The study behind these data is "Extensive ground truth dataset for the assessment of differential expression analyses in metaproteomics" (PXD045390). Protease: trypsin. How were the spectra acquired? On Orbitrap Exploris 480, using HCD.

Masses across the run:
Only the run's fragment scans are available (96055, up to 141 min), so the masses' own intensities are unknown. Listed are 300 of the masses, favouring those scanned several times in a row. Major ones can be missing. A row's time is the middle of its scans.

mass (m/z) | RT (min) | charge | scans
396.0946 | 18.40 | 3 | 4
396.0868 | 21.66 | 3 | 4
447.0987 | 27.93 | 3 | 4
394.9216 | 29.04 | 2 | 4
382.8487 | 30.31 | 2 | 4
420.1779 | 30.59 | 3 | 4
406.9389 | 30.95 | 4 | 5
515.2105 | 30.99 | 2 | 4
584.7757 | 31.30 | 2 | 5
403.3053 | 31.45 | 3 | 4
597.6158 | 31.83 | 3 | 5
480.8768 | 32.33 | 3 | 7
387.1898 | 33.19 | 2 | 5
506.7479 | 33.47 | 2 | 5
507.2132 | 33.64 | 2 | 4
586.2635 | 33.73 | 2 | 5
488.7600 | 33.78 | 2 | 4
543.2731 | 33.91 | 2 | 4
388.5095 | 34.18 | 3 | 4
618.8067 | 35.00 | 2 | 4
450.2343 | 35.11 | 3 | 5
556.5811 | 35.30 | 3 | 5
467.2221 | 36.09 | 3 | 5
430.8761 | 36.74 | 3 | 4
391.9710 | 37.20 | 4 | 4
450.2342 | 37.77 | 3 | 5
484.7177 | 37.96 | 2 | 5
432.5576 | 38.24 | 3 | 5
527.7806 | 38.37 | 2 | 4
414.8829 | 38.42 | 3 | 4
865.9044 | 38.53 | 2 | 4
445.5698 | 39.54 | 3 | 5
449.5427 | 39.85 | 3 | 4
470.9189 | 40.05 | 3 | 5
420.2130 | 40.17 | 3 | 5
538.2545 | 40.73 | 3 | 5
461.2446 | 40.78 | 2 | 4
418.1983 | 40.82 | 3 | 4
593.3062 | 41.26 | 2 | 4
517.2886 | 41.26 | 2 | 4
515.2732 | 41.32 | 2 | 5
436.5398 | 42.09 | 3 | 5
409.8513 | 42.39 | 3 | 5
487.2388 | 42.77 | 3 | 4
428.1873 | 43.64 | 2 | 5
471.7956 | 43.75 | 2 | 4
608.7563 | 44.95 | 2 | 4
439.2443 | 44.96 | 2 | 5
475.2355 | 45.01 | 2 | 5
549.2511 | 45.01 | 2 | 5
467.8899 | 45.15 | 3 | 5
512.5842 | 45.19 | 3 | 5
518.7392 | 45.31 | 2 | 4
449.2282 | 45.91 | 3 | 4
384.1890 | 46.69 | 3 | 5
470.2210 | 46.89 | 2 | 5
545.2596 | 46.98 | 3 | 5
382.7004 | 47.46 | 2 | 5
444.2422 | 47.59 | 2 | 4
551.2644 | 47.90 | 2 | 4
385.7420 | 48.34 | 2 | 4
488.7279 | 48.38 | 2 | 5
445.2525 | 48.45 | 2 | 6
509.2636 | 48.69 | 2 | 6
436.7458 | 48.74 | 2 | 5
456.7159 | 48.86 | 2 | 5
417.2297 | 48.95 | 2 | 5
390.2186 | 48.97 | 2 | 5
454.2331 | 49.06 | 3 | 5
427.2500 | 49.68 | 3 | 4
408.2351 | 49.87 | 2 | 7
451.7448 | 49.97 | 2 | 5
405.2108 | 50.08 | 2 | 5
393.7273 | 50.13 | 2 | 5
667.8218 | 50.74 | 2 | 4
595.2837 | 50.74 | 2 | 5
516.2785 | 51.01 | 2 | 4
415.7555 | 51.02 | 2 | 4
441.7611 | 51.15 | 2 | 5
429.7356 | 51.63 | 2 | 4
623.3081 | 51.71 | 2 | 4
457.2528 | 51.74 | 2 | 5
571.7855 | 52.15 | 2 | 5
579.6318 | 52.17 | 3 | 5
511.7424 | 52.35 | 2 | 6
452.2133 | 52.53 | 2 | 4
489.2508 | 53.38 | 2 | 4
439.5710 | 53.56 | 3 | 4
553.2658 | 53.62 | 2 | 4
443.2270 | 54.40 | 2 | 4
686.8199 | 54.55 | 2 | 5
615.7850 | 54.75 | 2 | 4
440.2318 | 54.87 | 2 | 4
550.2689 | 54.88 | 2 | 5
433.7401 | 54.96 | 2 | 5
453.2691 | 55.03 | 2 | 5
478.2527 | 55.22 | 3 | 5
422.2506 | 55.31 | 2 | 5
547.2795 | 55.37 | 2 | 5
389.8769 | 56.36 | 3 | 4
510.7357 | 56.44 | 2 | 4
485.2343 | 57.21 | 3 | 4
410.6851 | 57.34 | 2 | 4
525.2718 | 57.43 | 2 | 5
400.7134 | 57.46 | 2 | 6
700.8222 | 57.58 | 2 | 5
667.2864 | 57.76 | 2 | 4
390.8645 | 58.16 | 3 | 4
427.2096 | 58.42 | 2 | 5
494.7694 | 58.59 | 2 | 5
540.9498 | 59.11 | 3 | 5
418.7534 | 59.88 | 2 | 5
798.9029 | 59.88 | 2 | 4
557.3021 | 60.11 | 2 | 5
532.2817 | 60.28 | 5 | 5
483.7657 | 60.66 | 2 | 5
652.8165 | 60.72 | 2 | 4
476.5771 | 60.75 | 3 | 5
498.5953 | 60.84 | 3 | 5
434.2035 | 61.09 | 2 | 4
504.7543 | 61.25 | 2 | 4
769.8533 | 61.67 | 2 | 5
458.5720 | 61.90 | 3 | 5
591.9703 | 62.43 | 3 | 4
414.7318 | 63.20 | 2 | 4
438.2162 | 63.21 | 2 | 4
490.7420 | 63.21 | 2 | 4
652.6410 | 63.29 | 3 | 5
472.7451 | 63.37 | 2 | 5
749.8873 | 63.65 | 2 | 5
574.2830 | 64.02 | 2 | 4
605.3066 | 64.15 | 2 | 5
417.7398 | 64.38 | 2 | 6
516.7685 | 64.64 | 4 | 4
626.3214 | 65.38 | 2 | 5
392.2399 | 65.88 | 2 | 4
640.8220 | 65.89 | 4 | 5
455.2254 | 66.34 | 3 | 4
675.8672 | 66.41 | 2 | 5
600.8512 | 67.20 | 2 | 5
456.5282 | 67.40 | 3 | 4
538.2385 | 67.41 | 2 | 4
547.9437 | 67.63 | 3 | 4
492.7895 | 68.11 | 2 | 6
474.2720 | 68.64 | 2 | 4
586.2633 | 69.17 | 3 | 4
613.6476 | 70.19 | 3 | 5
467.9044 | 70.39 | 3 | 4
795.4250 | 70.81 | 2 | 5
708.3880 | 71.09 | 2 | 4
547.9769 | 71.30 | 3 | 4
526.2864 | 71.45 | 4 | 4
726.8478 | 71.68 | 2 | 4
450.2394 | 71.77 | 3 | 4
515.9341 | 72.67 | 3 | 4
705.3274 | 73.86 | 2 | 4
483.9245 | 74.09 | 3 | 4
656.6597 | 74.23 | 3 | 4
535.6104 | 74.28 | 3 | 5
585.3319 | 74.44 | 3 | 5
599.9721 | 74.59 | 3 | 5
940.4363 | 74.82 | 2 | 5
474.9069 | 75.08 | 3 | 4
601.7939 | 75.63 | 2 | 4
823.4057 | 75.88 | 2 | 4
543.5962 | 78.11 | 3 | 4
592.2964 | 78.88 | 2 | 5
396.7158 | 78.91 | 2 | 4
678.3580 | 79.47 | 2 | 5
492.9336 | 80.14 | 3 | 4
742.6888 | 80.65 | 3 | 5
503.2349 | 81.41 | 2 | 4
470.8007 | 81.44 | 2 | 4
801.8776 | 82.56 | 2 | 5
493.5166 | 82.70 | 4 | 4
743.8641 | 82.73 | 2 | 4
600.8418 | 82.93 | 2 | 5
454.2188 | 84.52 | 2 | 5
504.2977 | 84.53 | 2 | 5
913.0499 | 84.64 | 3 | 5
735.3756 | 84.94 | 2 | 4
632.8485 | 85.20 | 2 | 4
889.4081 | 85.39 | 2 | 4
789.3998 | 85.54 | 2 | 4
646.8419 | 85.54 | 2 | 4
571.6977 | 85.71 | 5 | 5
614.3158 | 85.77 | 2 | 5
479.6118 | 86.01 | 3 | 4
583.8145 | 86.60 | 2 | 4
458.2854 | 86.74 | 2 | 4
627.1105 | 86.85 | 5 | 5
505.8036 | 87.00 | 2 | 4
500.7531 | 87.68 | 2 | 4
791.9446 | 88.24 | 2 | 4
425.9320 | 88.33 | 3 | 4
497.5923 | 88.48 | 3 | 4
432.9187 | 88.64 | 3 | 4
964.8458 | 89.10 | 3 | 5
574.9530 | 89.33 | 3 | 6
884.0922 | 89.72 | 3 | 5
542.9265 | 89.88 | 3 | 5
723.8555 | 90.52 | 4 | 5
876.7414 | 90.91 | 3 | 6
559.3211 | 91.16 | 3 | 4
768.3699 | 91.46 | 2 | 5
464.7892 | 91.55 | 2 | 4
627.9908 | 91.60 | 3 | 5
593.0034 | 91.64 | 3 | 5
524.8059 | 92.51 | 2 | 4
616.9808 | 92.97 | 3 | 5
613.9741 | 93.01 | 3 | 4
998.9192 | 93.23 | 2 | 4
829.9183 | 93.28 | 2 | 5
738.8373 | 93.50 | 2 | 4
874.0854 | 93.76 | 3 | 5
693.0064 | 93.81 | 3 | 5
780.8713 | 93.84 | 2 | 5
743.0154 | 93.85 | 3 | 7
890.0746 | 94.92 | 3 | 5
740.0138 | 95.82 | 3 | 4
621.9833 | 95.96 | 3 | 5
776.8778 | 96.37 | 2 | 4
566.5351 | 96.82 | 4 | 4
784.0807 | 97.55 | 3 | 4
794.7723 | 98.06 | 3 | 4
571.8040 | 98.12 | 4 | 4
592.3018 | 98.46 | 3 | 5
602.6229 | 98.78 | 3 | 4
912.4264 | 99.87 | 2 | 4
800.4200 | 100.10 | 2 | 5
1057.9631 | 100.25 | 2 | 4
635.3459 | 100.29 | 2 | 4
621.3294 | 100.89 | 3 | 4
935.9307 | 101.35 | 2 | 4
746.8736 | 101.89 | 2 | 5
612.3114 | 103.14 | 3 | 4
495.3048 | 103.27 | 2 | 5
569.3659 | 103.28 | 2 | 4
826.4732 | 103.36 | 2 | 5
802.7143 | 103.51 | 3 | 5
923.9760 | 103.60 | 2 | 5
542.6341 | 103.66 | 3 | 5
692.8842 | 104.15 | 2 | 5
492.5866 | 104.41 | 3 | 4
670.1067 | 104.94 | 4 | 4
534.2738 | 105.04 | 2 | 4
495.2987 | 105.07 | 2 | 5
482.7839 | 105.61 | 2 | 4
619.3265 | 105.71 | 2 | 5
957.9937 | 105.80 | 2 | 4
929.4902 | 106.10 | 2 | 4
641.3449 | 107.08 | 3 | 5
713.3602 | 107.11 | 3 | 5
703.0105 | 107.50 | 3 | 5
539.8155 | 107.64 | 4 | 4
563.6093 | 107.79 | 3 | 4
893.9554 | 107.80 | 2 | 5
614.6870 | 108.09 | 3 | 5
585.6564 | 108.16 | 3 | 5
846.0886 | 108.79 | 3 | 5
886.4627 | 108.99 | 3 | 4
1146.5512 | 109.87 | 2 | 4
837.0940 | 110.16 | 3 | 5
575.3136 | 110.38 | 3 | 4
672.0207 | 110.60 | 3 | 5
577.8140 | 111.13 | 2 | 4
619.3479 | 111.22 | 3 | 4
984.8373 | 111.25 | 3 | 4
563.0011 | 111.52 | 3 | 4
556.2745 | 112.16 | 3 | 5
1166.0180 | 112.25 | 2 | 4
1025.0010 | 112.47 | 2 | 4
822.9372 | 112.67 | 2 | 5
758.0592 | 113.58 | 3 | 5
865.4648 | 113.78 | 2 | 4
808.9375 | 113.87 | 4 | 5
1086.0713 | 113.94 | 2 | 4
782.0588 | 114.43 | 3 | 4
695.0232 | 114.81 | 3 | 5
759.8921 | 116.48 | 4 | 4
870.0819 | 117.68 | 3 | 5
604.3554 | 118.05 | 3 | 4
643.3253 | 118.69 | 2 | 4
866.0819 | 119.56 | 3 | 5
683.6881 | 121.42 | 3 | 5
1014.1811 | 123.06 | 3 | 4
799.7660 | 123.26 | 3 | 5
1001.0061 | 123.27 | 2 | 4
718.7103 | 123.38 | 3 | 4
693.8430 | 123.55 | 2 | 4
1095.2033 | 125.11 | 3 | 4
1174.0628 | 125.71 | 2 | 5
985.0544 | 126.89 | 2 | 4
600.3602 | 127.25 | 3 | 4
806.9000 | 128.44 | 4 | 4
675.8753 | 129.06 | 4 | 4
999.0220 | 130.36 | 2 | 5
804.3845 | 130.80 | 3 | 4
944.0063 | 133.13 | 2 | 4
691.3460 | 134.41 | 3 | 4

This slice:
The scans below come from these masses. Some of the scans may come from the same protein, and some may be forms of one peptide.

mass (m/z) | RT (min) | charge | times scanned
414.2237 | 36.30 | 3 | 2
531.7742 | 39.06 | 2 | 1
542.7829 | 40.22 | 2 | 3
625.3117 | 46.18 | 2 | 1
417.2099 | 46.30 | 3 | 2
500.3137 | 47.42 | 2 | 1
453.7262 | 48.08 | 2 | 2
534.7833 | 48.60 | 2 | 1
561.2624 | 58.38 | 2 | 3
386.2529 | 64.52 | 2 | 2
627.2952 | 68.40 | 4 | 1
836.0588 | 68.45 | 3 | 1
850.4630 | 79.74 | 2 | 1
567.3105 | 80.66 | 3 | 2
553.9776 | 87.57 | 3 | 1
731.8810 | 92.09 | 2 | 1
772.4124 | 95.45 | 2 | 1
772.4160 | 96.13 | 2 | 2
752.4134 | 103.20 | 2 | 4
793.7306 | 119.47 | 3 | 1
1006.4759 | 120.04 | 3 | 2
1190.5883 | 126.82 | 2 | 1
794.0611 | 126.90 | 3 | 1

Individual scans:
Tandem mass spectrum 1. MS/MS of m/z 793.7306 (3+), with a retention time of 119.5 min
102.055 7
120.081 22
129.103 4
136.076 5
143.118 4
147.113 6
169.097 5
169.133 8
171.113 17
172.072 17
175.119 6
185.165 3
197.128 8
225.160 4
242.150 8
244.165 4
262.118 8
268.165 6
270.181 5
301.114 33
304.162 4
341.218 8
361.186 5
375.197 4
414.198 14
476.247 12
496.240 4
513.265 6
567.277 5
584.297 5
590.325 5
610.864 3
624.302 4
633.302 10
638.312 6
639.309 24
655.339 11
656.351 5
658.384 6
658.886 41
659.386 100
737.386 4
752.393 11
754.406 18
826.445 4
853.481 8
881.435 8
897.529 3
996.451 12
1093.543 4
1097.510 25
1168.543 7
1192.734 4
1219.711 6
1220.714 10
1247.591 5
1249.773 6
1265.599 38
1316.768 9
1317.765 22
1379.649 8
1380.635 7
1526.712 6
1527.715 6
Fragment ions:
ion	m/z
y1	175.119
y2	304.162
y3	375.197
y4	476.247
y5	639.309
y6	752.393
y7	881.435
y9	1097.510
y10	1168.543
y11	1265.599
y11²⁺	633.302
y12	1379.649
y13	1526.712
b2	172.072
b3	301.114
b4	414.198
b5	513.265
b6	584.297
b7	655.339
b8	754.406
b9	853.481
y11-H2O	1247.591
y11-H2O²⁺	624.302
b5-NH3	496.240
b6-NH3	567.277
b7-NH3	638.312
b8-NH3	737.386
int(VA-CO)	143.118
int(PA)	169.097
int(VA)	171.113
int(VAA)	242.150
int(FN)	262.118
int(AVV)	270.181
int(VAAV)	341.218
int(VFN)	361.186
imm E	102.055
imm F	120.081
imm Y	136.076
y13 isotope	1527.715
Possible peptides:
1) NGEIVAAVVFNPATDELYTAER (confidence 0.99)

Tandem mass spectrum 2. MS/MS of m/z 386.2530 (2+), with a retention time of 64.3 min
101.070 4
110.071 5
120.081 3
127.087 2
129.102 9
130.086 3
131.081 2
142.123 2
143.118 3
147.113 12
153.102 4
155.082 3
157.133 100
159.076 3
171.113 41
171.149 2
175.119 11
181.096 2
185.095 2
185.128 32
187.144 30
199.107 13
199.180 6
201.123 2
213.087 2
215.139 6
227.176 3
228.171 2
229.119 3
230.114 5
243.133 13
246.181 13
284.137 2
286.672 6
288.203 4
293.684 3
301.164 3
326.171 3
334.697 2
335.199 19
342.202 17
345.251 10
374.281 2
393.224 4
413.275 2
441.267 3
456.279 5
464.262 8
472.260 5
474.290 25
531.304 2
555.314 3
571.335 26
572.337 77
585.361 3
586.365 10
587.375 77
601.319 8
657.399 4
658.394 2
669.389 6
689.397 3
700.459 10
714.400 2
Fragment ions:
ion	m/z
y1	147.113
y2	246.181
y3	345.251
y4	474.290
y5	587.375
y6	700.459
b2	185.128
y1-H2O	129.102
y1-NH3	130.086
y2-H2O	228.171
y4-H2O	456.279
a2	157.133
int(LI-CO)	199.180
int(EV-CO)	201.123
int(LI)	227.176
int(EV)	229.119
int(IE)	243.133
int(IEV)	342.202
int(IEVV)	441.267
Possible peptides:
1) ALIEVVK (confidence 0.98)
Another precursor seems to contribute: TITGALHAFAR, charge 3, m/z 386.55; its peaks: y1 175.119, b2 215.139, y3 393.224, y4 464.262, y5 601.319, y6 714.400

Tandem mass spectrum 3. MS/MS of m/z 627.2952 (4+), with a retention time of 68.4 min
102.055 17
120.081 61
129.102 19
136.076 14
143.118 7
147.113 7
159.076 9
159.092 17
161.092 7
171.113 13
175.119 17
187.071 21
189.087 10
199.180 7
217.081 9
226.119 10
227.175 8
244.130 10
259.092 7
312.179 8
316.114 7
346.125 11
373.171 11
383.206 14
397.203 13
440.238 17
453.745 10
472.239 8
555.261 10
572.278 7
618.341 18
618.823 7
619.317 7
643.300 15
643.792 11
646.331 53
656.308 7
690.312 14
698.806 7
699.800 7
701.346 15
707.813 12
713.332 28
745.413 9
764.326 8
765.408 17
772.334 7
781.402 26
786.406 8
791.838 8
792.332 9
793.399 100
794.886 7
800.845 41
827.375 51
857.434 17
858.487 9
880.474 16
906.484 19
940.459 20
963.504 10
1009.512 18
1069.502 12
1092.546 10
Fragment ions:
ion	m/z
y1	175.119
y2	312.179
y4	440.238
y5	555.261
y6	656.308
y7	713.332
y8	827.375
y9	940.459
y10	1069.502
y13²⁺	707.813
y14²⁺	772.334
y15²⁺	800.845
b6	646.331
b7	793.399
b7²⁺	397.203
b8	906.484
b8²⁺	453.745
b9	963.504
b10	1092.546
y13-H2O²⁺	698.806
y15-H2O²⁺	791.838
y15-NH3²⁺	792.332
b5-NH3	572.278
a7	765.408
int(LG-CO)	143.118
int(GT)	159.076
int(LG)	171.113
int(GE)	187.071
int(ES-CO)	189.087
int(ES)	217.081
int(EE)	259.092
int(GEE)	316.114
int(EES)	346.125
imm E	102.055
imm F	120.081
imm Y	136.076
Possible peptides:
1) ARPTYGFLGEESEEINGTDGAHR (confidence 0.99)
Another precursor seems to contribute: DKEVYGIC[Carbamidomethyl]LR, charge 2, m/z 626.82; its peaks: b2 244.130, b3 373.171, b4 472.239, y5 618.341, y6 781.402, y7 880.474, y8 1009.512

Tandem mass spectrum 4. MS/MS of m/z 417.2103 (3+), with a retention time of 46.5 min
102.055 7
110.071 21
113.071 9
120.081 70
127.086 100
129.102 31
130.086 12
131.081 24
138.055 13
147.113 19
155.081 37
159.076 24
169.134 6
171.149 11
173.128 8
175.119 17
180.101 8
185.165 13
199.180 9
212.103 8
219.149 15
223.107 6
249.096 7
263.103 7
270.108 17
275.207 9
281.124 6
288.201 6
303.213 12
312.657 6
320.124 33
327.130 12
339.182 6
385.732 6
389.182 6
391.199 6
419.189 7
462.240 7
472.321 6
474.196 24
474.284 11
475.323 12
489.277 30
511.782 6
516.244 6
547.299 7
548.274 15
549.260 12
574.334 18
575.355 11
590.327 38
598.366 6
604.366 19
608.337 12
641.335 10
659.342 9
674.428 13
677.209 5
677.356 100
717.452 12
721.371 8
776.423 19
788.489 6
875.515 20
Fragment ions:
ion	m/z
y1	147.113
y2	303.213
y4	489.277
y5	590.327
y6	677.356
y6²⁺	339.182
y7	776.423
y10²⁺	548.274
b2	155.081
b3	212.103
b4	327.130
b5	474.196
y1-H2O	129.102
y1-NH3	130.086
y6-H2O	659.342
a2	127.086
int(DF)	263.103
int(PGD)	270.108
int(GDF)	320.124
int(GDFV)	419.189
int(PGDFV)	516.244
imm F	120.081
Possible peptides:
1) GPGDFVSTADRK (confidence 0.99)
Another precursor seems to contribute: ASAM[Oxidation]SAIESIKK, charge 3, m/z 417.89; its peaks: b2 159.076, y2 275.207, y4 475.323, y5 604.366, y6 717.452, y7 788.489, y8 875.515

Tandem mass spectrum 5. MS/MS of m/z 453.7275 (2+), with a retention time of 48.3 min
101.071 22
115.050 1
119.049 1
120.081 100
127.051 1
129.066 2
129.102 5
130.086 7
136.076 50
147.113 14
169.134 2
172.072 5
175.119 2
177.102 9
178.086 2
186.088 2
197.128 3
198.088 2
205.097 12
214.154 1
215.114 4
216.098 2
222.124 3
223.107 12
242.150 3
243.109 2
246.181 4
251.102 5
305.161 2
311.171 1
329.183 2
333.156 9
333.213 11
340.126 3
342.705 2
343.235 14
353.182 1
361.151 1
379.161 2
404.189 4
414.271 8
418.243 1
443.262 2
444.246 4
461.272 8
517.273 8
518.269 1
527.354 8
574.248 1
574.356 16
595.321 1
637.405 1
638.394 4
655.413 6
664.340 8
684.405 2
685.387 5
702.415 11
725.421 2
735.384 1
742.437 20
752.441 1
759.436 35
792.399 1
Fragment ions:
ion	m/z
y1	175.119
y3	404.189
y4	517.273
y5	664.340
y6	735.384
y7	792.399
b2	115.050
b3	172.072
b4	243.109
a4	215.114
int(GGA)	186.088
imm F	120.081
Possible peptides:
1) GGGAFLNDR (confidence 0.80)
2) GGGAFINDR (confidence 0.20)
Another precursor seems to contribute: FGQIQSVK, charge 2, m/z 453.76; its peaks: y1 147.113, b2 205.097, y2 246.181, b3 333.156, y3 333.213, y4 461.272, y5 574.356, y6 702.415, y7 759.436

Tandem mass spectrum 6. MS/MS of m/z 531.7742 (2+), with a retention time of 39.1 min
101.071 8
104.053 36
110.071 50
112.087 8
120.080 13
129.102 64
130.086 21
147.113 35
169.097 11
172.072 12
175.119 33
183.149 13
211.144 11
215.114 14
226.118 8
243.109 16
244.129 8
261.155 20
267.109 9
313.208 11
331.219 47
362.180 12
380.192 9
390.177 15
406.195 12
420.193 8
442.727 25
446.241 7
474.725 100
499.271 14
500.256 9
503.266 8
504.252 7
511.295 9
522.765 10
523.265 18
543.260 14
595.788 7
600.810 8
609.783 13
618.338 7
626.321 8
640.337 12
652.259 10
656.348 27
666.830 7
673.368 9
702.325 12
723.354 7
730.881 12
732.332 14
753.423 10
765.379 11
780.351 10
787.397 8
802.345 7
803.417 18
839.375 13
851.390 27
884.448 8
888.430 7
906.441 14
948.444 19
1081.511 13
Fragment ions:
ion	m/z
y1	175.119
y2	331.219
y3	446.241
y5	673.368
b3	172.072
b4	243.109
b5	390.177
b6	503.266
b8	732.332
b9	888.430
y2-H2O	313.208
y4-NH3	543.260
y5-NH3	656.348
y6-NH3	803.417
a4	215.114
a5	362.180
parent-H2O²⁺	522.765
parent-NH3²⁺	523.265
imm R-NH3	112.087
imm F	120.080
Possible peptides:
1) GGGAFLNDRR (confidence 0.95)
Another precursor seems to contribute: MDTRPTHIEHLNK, charge 3, m/z 531.27; its peaks: y1 147.113, y2 261.155, y4 511.295, y5 640.337, b6 702.325, y6 753.423, b9 1081.511

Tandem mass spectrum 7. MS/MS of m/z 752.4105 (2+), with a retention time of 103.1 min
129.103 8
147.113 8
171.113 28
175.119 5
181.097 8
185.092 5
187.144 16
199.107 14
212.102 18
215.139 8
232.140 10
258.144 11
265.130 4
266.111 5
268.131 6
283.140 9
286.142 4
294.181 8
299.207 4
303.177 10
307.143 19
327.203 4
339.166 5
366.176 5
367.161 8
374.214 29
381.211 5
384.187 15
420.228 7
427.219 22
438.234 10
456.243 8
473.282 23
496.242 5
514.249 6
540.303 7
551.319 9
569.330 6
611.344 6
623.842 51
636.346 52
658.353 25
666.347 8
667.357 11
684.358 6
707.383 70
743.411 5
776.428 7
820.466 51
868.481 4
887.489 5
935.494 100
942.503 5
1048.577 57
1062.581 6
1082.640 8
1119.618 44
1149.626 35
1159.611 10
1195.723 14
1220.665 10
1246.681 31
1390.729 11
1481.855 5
Fragment ions:
ion	m/z
y1	175.119
y2	232.140
y3	303.177
y4	374.214
y5	473.282
y6	636.346
y7	707.383
y8	820.466
y9	935.494
y10	1048.577
y11	1149.626
y12	1246.681
y12²⁺	623.842
y13²⁺	667.357
y14	1390.729
b2	171.113
b3	258.144
b5	456.243
b6	569.330
b7	684.358
b9	868.481
y13-H2O²⁺	658.353
b5-H2O	438.234
b6-H2O	551.319
b7-H2O	666.347
parent-H2O²⁺	743.411
int(PT-H2O)	181.097
int(SP)	185.092
int(TL-CO)	187.144
int(PT)	199.107
int(TL)	215.139
int(SPT-H2O)	268.131
int(SPT)	286.142
int(PTLD)	427.219
int(PTLDL)	540.303
int(PTLDLA)	611.344
Possible peptides:
1) LGSPTLDLAYVAAGR (confidence 0.99)

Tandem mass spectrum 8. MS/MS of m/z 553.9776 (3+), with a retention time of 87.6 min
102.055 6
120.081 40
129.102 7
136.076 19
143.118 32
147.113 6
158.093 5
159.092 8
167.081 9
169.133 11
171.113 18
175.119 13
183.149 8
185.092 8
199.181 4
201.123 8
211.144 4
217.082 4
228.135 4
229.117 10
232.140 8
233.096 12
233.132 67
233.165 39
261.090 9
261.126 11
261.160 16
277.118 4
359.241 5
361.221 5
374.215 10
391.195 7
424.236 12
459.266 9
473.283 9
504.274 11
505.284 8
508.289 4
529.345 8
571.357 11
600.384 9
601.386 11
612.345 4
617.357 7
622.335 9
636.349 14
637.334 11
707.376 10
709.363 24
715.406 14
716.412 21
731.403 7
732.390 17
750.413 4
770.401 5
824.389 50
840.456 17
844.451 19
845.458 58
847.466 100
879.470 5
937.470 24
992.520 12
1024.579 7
Relative to scan 7, the neutral mass is about 156.10 Da heavier. The peaks in common include scan 7's y1, y2, y4, y5 and y6. Moved by the same mass: scan 7's b5 to 612.345 (b6 here), b7 to 840.456 (b8 here), b9 to 1024.579 (b10 here).
Fragment ions:
ion	m/z
y1	175.119
y2	232.140
y4	374.215
y5	473.283
y6	636.349
b6	612.345
b8	840.456
b10	1024.579
y1-NH3	158.093
imm Y	136.076
Possible peptides:
1) RLGSPTLDLAYVAAGR (confidence 0.90)
Another precursor seems to contribute: LFEDAGIIAR, charge 2, m/z 552.81; its peaks: b2 261.160, y3 359.241, y5 529.345, y6 600.384, y7 715.406, y8 844.451

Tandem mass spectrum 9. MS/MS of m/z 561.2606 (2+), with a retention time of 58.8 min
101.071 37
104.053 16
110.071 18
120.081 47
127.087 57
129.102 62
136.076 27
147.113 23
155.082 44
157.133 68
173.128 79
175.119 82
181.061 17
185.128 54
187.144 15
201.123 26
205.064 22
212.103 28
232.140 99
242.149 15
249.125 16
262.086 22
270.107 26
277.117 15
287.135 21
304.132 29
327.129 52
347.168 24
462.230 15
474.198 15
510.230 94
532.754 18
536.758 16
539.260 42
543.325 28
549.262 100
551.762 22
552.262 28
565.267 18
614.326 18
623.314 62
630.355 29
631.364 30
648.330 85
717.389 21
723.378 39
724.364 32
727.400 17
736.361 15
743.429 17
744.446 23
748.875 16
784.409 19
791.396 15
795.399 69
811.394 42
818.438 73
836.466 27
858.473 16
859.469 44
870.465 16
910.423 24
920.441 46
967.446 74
Against scan 4, this peptide measures about 128.10 Da lighter. Recurring here: scan 4's b2, b3, b4 and b5. Shifted by that mass: that scan's y5 to 462.230 (y4 here), y6 to 549.262 (y5 here), y7 to 648.330 (y6 here).
Fragment ions:
ion	m/z
y1	175.119
y4	462.230
y5	549.262
y6	648.330
y7	795.399
y8	910.423
y9	967.446
y10²⁺	532.754
b2	155.082
b3	212.103
b4	327.129
b5	474.198
a2	127.087
parent-H2O²⁺	552.262
int(PGD)	270.107
imm F	120.081
Possible peptides:
1) GPGDFVSTADR (confidence 0.90)
Another precursor seems to contribute: LAGLKDSGQSTLYDGR, charge 3, m/z 560.96; its peaks: b2 185.128, y2 232.140, b3 242.149, y3 347.168, y4 510.230, y5 623.314, y6 724.364, y7 811.394, b9 870.465

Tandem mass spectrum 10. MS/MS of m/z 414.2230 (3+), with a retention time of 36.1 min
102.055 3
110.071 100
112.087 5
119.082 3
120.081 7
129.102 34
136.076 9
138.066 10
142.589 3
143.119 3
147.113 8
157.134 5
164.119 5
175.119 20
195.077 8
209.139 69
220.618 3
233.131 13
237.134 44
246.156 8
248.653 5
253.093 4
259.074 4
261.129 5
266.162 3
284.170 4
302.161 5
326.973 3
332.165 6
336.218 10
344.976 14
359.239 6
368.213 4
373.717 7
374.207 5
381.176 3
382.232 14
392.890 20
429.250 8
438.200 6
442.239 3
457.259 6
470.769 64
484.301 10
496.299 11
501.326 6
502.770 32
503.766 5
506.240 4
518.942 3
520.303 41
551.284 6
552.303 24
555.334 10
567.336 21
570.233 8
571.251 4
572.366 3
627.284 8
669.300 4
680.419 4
Fragment ions:
ion	m/z
y1	175.119
y4	501.326
y5	572.366
y6²⁺	336.218
y8²⁺	429.250
y9²⁺	502.770
y10²⁺	552.303
b2	237.134
b5	570.233
b6	669.300
y4-NH3	484.301
y5-NH3	555.334
y9-CH4SO²⁺	470.769
y10-CH4SO²⁺	520.303
a2	209.139
parent-CH4SO³⁺	392.890
imm E	102.055
imm H	110.071
imm R-NH3	112.087
Possible peptides:
1) HVM[Oxidation]GEVAGIRR (confidence 0.99)
Another precursor seems to contribute: M[Oxidation]LAHIAR, charge 2, m/z 414.23; its peaks: y2 246.156, b2 261.129, b3 332.165, y3 359.239, y4 496.299, y5 567.336, y6 680.419

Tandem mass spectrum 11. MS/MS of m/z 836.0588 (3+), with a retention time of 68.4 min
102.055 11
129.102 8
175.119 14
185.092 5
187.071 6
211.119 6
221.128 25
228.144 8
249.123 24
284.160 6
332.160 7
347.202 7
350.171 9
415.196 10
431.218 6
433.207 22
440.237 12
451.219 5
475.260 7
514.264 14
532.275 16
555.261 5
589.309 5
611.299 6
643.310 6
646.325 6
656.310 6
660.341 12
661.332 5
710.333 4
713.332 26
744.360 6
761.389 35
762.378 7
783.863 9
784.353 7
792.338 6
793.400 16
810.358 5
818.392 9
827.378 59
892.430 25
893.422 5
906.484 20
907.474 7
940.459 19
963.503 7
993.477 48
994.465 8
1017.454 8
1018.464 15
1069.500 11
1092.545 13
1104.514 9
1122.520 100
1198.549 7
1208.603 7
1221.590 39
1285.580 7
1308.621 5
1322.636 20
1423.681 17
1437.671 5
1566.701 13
The same neutral mass as scan 3, in a different charge state and at about the same time. Recurring here: that scan's y1, y4, y5, y6, y7, y8, y9 and y10.
Fragment ions:
ion	m/z
y1	175.119
y4	440.237
y5	555.261
y6	656.310
y7	713.332
y8	827.378
y9	940.459
y10	1069.500
y11	1198.549
y12	1285.580
b2	228.144
b5	589.309
b6	646.325
b7	793.400
b8	906.484
b9	963.503
b10	1092.545
b11	1221.590
b11²⁺	611.299
b12	1308.621
b13	1437.671
b14	1566.701
b14²⁺	783.863
y8-NH3	810.358
y15-NH3²⁺	792.338
b2-NH3	211.119
b13-H2O²⁺	710.333
imm E	102.055
Possible peptides:
1) ARPTYGFLGEESEEINGTDGAHR (confidence 0.99)
Another precursor seems to contribute: TFTTVETMTNAQTAR, charge 2, m/z 836.40; its peaks: b2 249.123, y3 347.202, b3 350.171, b4 451.219, y4 475.260, y6 660.341, y7 761.389, y8 892.430, y9 993.477, y10 1122.520, y12 1322.636, y13 1423.681

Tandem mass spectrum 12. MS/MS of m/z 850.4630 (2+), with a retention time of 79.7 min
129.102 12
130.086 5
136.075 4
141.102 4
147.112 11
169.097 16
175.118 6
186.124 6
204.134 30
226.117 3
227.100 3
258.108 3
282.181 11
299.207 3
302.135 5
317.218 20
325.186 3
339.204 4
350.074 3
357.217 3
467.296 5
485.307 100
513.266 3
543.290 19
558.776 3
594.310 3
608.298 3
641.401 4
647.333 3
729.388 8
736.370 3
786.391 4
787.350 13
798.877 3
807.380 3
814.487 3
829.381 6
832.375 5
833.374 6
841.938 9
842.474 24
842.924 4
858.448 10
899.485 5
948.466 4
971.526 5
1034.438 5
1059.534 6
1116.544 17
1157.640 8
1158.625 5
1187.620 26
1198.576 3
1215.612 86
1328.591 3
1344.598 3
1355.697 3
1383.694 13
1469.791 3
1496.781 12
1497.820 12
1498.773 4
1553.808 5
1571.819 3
Fragment ions:
ion	m/z
y1	147.112
y2	204.134
y3	317.218
y5	485.307
y7	641.401
y9	858.448
y10	971.526
y12	1157.640
b5	543.290
b7	729.388
b8	842.474
b9	899.485
b10	1059.534
b11	1116.544
b11²⁺	558.776
b12	1215.612
b14	1383.694
b15	1496.781
b16	1553.808
y1-H2O	129.102
y1-NH3	130.086
y2-H2O	186.124
y3-H2O	299.207
b12-NH3	1198.576
a12	1187.620
parent-NH3²⁺	841.938
int(PA-CO)	141.102
int(PA)	169.097
int(PAL)	282.181
int(DSV)	302.135
int(GVPA)	325.186
int(PALG)	339.204
Possible peptides:
1) RALSDSVIGC[Carbamidomethyl]GVPALGK (confidence 0.99)

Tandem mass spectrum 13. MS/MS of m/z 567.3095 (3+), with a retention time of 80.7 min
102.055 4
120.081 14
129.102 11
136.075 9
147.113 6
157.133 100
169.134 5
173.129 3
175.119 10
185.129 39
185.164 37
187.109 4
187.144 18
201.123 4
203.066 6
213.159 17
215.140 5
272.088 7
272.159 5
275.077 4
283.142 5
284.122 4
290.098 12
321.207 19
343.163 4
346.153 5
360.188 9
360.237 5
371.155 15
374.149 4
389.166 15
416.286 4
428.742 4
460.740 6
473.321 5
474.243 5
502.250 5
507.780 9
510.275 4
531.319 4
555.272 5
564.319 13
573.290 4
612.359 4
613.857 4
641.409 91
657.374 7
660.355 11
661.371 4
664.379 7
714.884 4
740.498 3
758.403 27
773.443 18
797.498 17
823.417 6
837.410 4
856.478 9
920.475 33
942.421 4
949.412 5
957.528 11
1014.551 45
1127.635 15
Fragment ions:
ion	m/z
y1	175.119
y3	360.237
y4	473.321
y6	641.409
y6²⁺	321.207
y8	797.498
y9	957.528
y10	1014.551
y10²⁺	507.780
y11	1127.635
y11²⁺	564.319
y12²⁺	613.857
y13²⁺	657.374
y14²⁺	714.884
y15²⁺	758.403
b2	185.129
b3	272.159
b6	573.290
b6-H2O	555.272
a2	157.133
int(LS-CO)	173.129
int(SV)	187.109
int(LS)	201.123
int(SD)	203.066
int(SDS-H2O)	272.088
int(SDS)	290.098
int(GC[Carbamidomethyl]GV)	374.149
int(SDSV)	389.166
Possible peptides:
1) ALSDSVIGC[Carbamidomethyl]GVPALGKR (confidence 0.99)
Another precursor seems to contribute: LVM[Oxidation]IEDGVLK, charge 2, m/z 566.82; its peaks: y1 147.113, b2 213.159, y4 416.286, y6 660.355, y7 773.443, y8 920.475

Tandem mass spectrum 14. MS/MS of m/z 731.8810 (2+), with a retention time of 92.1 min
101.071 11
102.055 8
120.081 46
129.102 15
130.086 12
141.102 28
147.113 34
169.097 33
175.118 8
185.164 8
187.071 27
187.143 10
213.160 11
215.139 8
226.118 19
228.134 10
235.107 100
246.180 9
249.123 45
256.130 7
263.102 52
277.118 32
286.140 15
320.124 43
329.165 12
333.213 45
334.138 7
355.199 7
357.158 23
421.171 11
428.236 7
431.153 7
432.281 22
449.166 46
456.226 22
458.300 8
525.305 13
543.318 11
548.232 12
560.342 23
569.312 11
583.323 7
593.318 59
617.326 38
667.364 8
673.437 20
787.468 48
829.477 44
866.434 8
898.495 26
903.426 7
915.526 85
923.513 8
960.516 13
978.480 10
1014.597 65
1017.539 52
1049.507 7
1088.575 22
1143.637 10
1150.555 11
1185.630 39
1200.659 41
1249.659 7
Fragment ions:
ion	m/z
y1	147.113
y2	246.180
y3	333.213
y4	432.281
y5	560.342
y7	787.468
y8	915.526
y9	1014.597
y10	1143.637
y11	1200.659
b2	263.102
b3	320.124
b4	449.166
b5	548.232
b8	903.426
y1-H2O	129.102
y1-NH3	130.086
y5-NH3	543.318
y8-NH3	898.495
b4-H2O	431.153
a2	235.107
a4	421.171
int(GE)	187.071
int(VQ)	228.134
int(GEV)	286.140
int(FGE)	334.138
imm Q	101.071
imm E	102.055
imm F	120.081
Possible peptides:
1) DFGEVQNLQVSVK (confidence 0.99)
Another precursor seems to contribute: FEPAGMVIGNDAIK, charge 2, m/z 731.37; its peaks: b2 277.118, y6 617.326, y8 829.477, y9 960.516, y10 1017.539, y11 1088.575, y12 1185.630

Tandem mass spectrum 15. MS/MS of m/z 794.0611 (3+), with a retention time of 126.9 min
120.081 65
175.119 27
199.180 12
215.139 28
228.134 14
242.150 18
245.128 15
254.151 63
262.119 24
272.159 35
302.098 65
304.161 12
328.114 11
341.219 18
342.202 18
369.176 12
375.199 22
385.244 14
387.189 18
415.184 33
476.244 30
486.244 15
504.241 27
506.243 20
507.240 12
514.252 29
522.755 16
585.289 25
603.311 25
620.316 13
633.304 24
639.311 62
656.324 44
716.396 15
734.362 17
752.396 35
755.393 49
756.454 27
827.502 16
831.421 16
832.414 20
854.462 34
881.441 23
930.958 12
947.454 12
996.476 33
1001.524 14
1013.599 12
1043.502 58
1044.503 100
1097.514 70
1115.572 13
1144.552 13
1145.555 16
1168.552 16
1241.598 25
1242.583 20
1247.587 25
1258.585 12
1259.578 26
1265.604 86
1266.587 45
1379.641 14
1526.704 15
Against scan 1, this peptide measures about 0.99 Da heavier. Recurring here: that scan's y6, y7, y9, y10, y11, y11²⁺, y12 and y13. Moved by the same mass: that scan's b3 to 302.098, b4 to 415.184, b5 to 514.252, b6 to 585.289, b7 to 656.324.
Fragment ions:
ion	m/z
y1	175.119
y2	304.161
y3	375.199
y4	476.244
y5	639.311
y6	752.396
y7	881.441
y8	996.476
y9	1097.514
y10	1168.552
y11	1265.604
y11²⁺	633.304
y12	1379.641
y13	1526.704
b3	302.098
b4	415.184
b5	514.252
b6	585.289
b7	656.324
b8	755.393
b9	854.462
b10	1001.524
b11	1115.572
y11-H2O	1247.587
a4	387.189
int(VAA)	242.150
int(FN)	262.119
int(VAAV)	341.219
int(EIV)	342.202
imm F	120.081
Possible peptides:
1) N[Deamidated]GEIVAAVVFNPATDELYTAER (confidence 0.95)

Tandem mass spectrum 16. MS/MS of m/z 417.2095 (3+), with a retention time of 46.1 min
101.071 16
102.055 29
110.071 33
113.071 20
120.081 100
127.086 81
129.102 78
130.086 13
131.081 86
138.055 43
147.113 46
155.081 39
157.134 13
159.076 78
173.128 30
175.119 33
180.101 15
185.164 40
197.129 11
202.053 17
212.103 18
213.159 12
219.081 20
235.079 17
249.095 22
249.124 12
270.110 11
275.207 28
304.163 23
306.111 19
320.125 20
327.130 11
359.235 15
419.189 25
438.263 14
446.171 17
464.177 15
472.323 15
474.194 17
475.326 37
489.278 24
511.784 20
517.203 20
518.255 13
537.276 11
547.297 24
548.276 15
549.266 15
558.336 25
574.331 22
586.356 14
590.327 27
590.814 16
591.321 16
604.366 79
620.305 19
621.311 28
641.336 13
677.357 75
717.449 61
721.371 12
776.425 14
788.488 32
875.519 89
The same precursor as scan 4 and at about the same time. Shared peaks include that scan's b4, b5, y1, y4, y5, y6, y7 and y10²⁺.
Fragment ions:
ion	m/z
y1	147.113
y4	489.278
y5	590.327
y6	677.357
y7	776.425
y10²⁺	548.276
b2	155.081
b3	212.103
b4	327.130
b5	474.194
y1-H2O	129.102
y1-NH3	130.086
a2	127.086
int(PGD)	270.110
int(GDF)	320.125
int(GDFV)	419.189
imm F	120.081
Possible peptides:
1) GPGDFVSTADRK (confidence 0.99)
Another precursor seems to contribute: ASAM[Oxidation]SAIESIKK, charge 3, m/z 417.89; its peaks: b2 159.076, y2 275.207, b5 464.177, y4 475.326, y5 604.366, y6 717.449, y7 788.488, y8 875.519

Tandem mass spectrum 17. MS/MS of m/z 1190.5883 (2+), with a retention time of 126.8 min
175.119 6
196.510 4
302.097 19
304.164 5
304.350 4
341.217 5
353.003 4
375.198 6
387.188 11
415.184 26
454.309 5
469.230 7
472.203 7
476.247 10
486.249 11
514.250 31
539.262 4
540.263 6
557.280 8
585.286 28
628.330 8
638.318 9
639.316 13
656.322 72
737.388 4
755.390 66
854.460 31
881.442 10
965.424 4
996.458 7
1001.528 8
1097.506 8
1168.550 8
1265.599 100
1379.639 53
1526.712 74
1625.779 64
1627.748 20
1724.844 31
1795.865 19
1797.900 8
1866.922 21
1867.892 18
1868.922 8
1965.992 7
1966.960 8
Same neutral mass as scan 15, in a different charge state and at about the same time. Shared peaks include that scan's y5, y7, y8, y9, y10, y11, y12 and y13.
Fragment ions:
ion	m/z
y1	175.119
y2	304.164
y3	375.198
y4	476.247
y5	639.316
y7	881.442
y8	996.458
y9	1097.506
y10	1168.550
y11	1265.599
y12	1379.639
y13	1526.712
y14	1625.779
y15	1724.844
y16	1795.865
y17	1866.922
y18	1965.992
b3	302.097
b4	415.184
b5	514.250
b6	585.286
b7	656.322
b8	755.390
b9	854.460
b10	1001.528
b7-H2O	638.318
b8-H2O	737.388
a4	387.188
a7	628.330
int(VAAV)	341.217
Possible peptides:
1) N[Deamidated]GEIVAAVVFNPATDELYTAER (confidence 0.99)

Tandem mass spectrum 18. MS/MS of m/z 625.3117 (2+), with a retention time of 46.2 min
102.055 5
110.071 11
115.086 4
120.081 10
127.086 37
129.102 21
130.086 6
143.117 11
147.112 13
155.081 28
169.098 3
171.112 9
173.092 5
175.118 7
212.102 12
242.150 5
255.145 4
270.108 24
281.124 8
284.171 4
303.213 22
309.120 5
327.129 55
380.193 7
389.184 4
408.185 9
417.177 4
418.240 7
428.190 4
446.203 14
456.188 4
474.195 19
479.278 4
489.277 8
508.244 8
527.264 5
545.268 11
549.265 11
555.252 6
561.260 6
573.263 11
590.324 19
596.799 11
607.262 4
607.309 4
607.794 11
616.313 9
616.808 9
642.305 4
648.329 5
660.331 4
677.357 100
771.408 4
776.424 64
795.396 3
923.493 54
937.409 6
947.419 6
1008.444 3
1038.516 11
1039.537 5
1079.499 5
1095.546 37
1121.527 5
The same neutral mass as scan 4, in a different charge state and at about the same time. Recurring here: that scan's b4, b5, y1, y2, y4, y5, y6 and y7.
Fragment ions:
ion	m/z
y1	147.112
y2	303.213
y3	418.240
y4	489.277
y5	590.324
y6	677.357
y7	776.424
y8	923.493
y9	1038.516
y10	1095.546
y11²⁺	596.799
b2	155.081
b3	212.102
b4	327.129
b5	474.195
b6	573.263
y1-H2O	129.102
y1-NH3	130.086
y6-NH3	660.331
b4-H2O	309.120
b5-H2O	456.188
b6-H2O	555.252
a2	127.086
a5	446.203
a6	545.268
int(TA)	173.092
int(PGD)	270.108
int(PGDF)	417.177
imm F	120.081
Possible peptides:
1) GPGDFVSTADRK (confidence 0.99)

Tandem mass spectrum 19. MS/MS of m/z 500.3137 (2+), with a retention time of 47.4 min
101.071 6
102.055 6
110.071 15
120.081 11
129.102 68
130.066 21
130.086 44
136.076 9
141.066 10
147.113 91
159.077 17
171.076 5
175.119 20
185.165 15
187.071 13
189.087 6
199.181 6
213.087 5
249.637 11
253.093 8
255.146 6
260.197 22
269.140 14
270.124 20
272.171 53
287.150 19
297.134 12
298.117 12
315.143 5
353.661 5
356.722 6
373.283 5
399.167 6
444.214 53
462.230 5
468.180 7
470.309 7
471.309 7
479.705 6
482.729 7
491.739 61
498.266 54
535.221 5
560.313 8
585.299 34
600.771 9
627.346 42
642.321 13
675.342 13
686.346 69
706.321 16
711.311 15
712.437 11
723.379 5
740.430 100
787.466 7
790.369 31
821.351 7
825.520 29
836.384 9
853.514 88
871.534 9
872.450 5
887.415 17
Fragment ions:
ion	m/z
y1	147.113
y2	260.197
y3	373.283
y6	787.466
b5	627.346
b6	740.430
b7	853.514
y1-H2O	129.102
y1-NH3	130.086
a2	185.165
a6	712.437
a7	825.520
imm E	102.055
Possible peptides:
1) IVREELLK (confidence 0.95)

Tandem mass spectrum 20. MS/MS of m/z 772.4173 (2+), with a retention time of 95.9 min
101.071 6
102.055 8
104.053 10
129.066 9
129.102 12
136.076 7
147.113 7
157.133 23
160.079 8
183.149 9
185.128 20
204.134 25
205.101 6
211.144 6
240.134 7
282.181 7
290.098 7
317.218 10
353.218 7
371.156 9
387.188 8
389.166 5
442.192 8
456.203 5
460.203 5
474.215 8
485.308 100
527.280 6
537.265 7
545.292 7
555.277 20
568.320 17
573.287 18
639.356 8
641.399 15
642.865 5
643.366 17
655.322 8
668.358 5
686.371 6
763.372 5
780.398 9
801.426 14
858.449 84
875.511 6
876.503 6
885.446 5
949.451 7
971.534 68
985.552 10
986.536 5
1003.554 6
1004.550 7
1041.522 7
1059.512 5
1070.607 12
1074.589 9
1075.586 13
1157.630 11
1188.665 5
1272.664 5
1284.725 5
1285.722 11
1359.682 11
Against scan 13, the neutral mass is about 156.09 Da lighter. The peaks in common include that scan's b2 and b6. Shifted by that mass: that scan's y8 to 641.399 (y7 here), y9 to 801.426 (y8 here), y10 to 858.449 (y9 here), y11 to 971.534 (y10 here).
Fragment ions:
ion	m/z
y1	147.113
y2	204.134
y3	317.218
y5	485.308
y7	641.399
y8	801.426
y9	858.449
y10	971.534
y11	1070.607
y12	1157.630
y13	1272.664
y14	1359.682
b2	185.128
b4	387.188
b5	474.215
b6	573.287
b7	686.371
b11	1059.512
y1-H2O	129.102
b6-H2O	555.277
b7-H2O	668.358
a2	157.133
a6	545.292
int(PAL)	282.181
int(SDS)	290.098
int(SDSV)	389.166
Possible peptides:
1) ALSDSVIGC[Carbamidomethyl]GVPALGK (confidence 0.90)

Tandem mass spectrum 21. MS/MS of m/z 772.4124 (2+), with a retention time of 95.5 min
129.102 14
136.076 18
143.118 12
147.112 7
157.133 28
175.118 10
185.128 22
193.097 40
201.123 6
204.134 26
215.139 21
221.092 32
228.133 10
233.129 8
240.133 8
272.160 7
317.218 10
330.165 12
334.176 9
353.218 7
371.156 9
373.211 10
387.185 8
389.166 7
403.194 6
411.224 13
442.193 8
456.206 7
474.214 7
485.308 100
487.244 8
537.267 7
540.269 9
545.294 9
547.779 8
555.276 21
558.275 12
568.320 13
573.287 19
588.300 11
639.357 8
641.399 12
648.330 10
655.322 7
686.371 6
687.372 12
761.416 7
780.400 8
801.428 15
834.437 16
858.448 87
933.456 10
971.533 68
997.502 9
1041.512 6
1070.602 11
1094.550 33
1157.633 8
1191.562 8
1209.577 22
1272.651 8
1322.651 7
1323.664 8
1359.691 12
The same precursor as scan 20 and at about the same time. Shared peaks include that scan's y7, y8, y9, y10, y11, y12, y13 and y14.
Fragment ions:
ion	m/z
y1	147.112
y2	204.134
y3	317.218
y5	485.308
y7	641.399
y8	801.428
y9	858.448
y10	971.533
y11	1070.602
y12	1157.633
y13	1272.651
y14	1359.691
b2	185.128
b3	272.160
b4	387.185
b5	474.214
b6	573.287
b7	686.371
y1-H2O	129.102
b5-H2O	456.206
b6-H2O	555.276
a2	157.133
a6	545.294
int(LS)	201.123
int(SDSV)	389.166
Possible peptides:
1) ALSDSVIGC[Carbamidomethyl]GVPALGK (confidence 0.99)

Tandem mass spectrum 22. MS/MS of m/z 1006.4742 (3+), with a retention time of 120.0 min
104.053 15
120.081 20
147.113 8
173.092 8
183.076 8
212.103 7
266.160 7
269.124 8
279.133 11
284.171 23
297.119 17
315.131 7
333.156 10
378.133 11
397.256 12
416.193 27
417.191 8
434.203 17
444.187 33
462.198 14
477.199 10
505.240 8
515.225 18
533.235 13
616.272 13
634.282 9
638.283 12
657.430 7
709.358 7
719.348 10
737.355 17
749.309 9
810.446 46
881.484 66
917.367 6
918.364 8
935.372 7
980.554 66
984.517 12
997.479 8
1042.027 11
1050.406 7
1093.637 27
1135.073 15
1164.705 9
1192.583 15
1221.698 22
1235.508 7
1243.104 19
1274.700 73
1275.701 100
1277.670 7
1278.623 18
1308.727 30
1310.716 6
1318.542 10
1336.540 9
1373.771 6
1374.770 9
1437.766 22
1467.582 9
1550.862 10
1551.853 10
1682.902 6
Fragment ions:
ion	m/z
y1	147.113
y2	284.171
y3	397.256
y7	810.446
y8	881.484
y9	980.554
y10	1093.637
y12	1221.698
y13	1308.727
y14	1437.766
y15	1550.862
y20²⁺	984.517
y21²⁺	1042.027
y22²⁺	1135.073
y23²⁺	1192.583
y24²⁺	1243.104
y25²⁺	1278.623
b4	315.131
b5	462.198
b6	533.235
b7	634.282
b8	749.309
b10	1050.406
b14	1336.540
b15	1467.582
y2-H2O	266.160
b2-H2O	183.076
b4-H2O	297.119
b5-H2O	444.187
b6-H2O	515.225
b7-H2O	616.272
b14-H2O	1318.542
a2	173.092
a5	434.203
a6	505.240
int(AGGF)	333.156
imm M	104.053
imm F	120.081
y15 isotope	1551.853
Possible peptides:
1) EAGGFATDWDGGATMLESGAIVAGNEIIHK (confidence 0.90)
Another precursor seems to contribute: LFTM[Oxidation]EVPEIYDGIIQVK, charge 2, m/z 1006.03; its peaks: b5 638.283, y6 657.430, b6 737.355, y11 1274.700, y12 1373.771

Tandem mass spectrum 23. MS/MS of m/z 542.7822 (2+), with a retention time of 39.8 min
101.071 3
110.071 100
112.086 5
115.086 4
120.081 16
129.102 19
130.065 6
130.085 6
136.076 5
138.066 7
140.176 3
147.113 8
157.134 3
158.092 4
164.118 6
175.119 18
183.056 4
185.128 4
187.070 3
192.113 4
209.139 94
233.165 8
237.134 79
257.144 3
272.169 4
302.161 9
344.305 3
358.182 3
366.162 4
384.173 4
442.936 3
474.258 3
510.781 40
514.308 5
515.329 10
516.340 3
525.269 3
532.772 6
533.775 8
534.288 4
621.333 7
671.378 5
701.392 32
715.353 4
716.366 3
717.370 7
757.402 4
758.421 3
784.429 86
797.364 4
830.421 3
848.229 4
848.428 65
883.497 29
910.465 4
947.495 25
Compared with scan 10, the neutral mass is about 156.10 Da lighter. Shared peaks include that scan's b2 and y1. Shifted by that mass, divided by the ion's charge: scan 10's y10²⁺ to 474.258 (y9²⁺ here).
Fragment ions:
ion	m/z
y1	175.119
y5	515.329
y7	701.392
y8	848.428
y9	947.495
y9²⁺	474.258
b2	237.134
b3	384.173
b8	797.364
y1-NH3	158.092
y8-CH4SO	784.429
y8-H2O	830.421
y9-CH4SO	883.497
b3-H2O	366.162
a2	209.139
parent-CH4SO²⁺	510.781
parent-H2O²⁺	533.775
int(GE)	187.070
imm H	110.071
imm R-NH3	112.086
Possible peptides:
1) HVM[Oxidation]GEVAGIR (confidence 0.99)

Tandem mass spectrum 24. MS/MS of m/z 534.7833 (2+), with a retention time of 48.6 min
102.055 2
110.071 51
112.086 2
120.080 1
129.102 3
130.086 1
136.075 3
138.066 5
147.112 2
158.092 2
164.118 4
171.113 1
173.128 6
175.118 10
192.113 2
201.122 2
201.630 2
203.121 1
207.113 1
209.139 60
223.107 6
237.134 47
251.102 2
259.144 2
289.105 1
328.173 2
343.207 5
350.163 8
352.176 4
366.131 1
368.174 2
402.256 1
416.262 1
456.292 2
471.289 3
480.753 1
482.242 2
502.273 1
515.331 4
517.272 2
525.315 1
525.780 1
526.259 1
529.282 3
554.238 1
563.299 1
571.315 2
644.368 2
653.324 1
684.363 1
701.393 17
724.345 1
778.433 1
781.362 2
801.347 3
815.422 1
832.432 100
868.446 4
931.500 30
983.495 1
Relative to scan 23, the neutral mass is about 16.00 Da lighter. The peaks in common include scan 23's b2, y1, y5 and y7. Moved by the same mass: scan 23's b3 to 368.174, b8 to 781.362, y8 to 832.432, y9 to 931.500.
Fragment ions:
ion	m/z
y1	175.118
y4	416.262
y5	515.331
y6	644.368
y7	701.393
y8	832.432
y9	931.500
b2	237.134
b3	368.174
b5	554.238
b7	724.345
b8	781.362
y1-NH3	158.092
y7-NH3	684.363
b3-H2O	350.163
a2	209.139
parent-H2O²⁺	525.780
int(VA)	171.113
imm E	102.055
imm H	110.071
imm R-NH3	112.086
Possible peptides:
1) HVMGEVAGIR (confidence 0.99)

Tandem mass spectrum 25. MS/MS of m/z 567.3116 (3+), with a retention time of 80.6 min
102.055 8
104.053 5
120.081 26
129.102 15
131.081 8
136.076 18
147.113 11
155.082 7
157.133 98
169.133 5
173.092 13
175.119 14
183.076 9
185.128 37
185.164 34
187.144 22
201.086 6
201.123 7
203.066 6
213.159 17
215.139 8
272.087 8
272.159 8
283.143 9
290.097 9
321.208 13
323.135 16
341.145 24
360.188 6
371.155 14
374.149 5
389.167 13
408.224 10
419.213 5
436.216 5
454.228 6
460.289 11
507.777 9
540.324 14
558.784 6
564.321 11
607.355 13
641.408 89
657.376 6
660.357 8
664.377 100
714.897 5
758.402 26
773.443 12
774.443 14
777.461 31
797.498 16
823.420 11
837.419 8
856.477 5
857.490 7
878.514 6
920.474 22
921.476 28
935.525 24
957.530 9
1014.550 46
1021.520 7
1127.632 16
The same precursor as scan 13 and at about the same time. Shared peaks include that scan's y8, y9, y10, y10²⁺, y11, y11²⁺, y13²⁺ and y15²⁺.
Fragment ions:
ion	m/z
y1	175.119
y6	641.408
y6²⁺	321.208
y8	797.498
y9	957.530
y10	1014.550
y10²⁺	507.777
y11	1127.632
y11²⁺	564.321
y13²⁺	657.376
y15²⁺	758.402
b2	185.128
b3	272.159
a2	157.133
int(SDS-H2O)	272.087
int(SDS)	290.097
int(GC[Carbamidomethyl]GV)	374.149
int(SDSV)	389.167
Possible peptides:
1) ALSDSVIGC[Carbamidomethyl]GVPALGKR (confidence 0.99)
Another precursor seems to contribute: EAGTIGFATLR, charge 2, m/z 568.31; its peaks: b2 201.086, y4 460.289, y5 607.355, y6 664.377, y7 777.461, y8 878.514, y9 935.525

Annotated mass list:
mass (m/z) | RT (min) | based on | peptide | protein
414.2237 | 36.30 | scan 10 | HVM[Oxidation]GEVAGIRR | suhB
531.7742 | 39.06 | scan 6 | GGGAFLNDRR | suhB
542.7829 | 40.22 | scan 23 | HVM[Oxidation]GEVAGIR | suhB
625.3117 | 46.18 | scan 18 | GPGDFVSTADRK | suhB
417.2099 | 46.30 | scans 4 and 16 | GPGDFVSTADRK | suhB
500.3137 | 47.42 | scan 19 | IVREELLK | suhB
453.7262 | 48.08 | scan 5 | GGGAFLNDR (I or L uncertain) | suhB
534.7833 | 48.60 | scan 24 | HVMGEVAGIR | suhB
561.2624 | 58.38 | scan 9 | GPGDFVSTADR | suhB
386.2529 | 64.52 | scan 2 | ALIEVVK | suhB
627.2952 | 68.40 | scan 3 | ARPTYGFLGEESEEINGTDGAHR | suhB
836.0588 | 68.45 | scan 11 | ARPTYGFLGEESEEINGTDGAHR | suhB
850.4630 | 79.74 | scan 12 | RALSDSVIGC[Carbamidomethyl]GVPALGK | suhB
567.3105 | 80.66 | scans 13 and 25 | ALSDSVIGC[Carbamidomethyl]GVPALGKR | suhB
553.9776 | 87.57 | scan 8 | RLGSPTLDLAYVAAGR | suhB
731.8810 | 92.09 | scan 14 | DFGEVQNLQVSVK | suhB
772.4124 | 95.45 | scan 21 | ALSDSVIGC[Carbamidomethyl]GVPALGK | suhB
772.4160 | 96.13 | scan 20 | ALSDSVIGC[Carbamidomethyl]GVPALGK | suhB
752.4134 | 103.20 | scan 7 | LGSPTLDLAYVAAGR | suhB
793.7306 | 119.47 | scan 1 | NGEIVAAVVFNPATDELYTAER | suhB
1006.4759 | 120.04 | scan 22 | EAGGFATDWDGGATMLESGAIVAGNEIIHK | suhB
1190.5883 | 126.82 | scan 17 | N[Deamidated]GEIVAAVVFNPATDELYTAER | suhB
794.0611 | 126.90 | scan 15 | N[Deamidated]GEIVAAVVFNPATDELYTAER | suhB

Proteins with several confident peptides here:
- Scans 1, 2, 3, 4, 5, 6, 7, 8, 9, 10, 11, 12, 13, 14, 15, 16, 17, 18, 19, 20, 21, 22, 23, 24 and 25: 17 peptides of Inositol-1-monophosphatase (suhB, Q1MC17, Rhizobium johnstonii). These scans cover residues 24-48, 52-82, 110-141, 148-165, 176-201 and 224-260 of its 266 residues.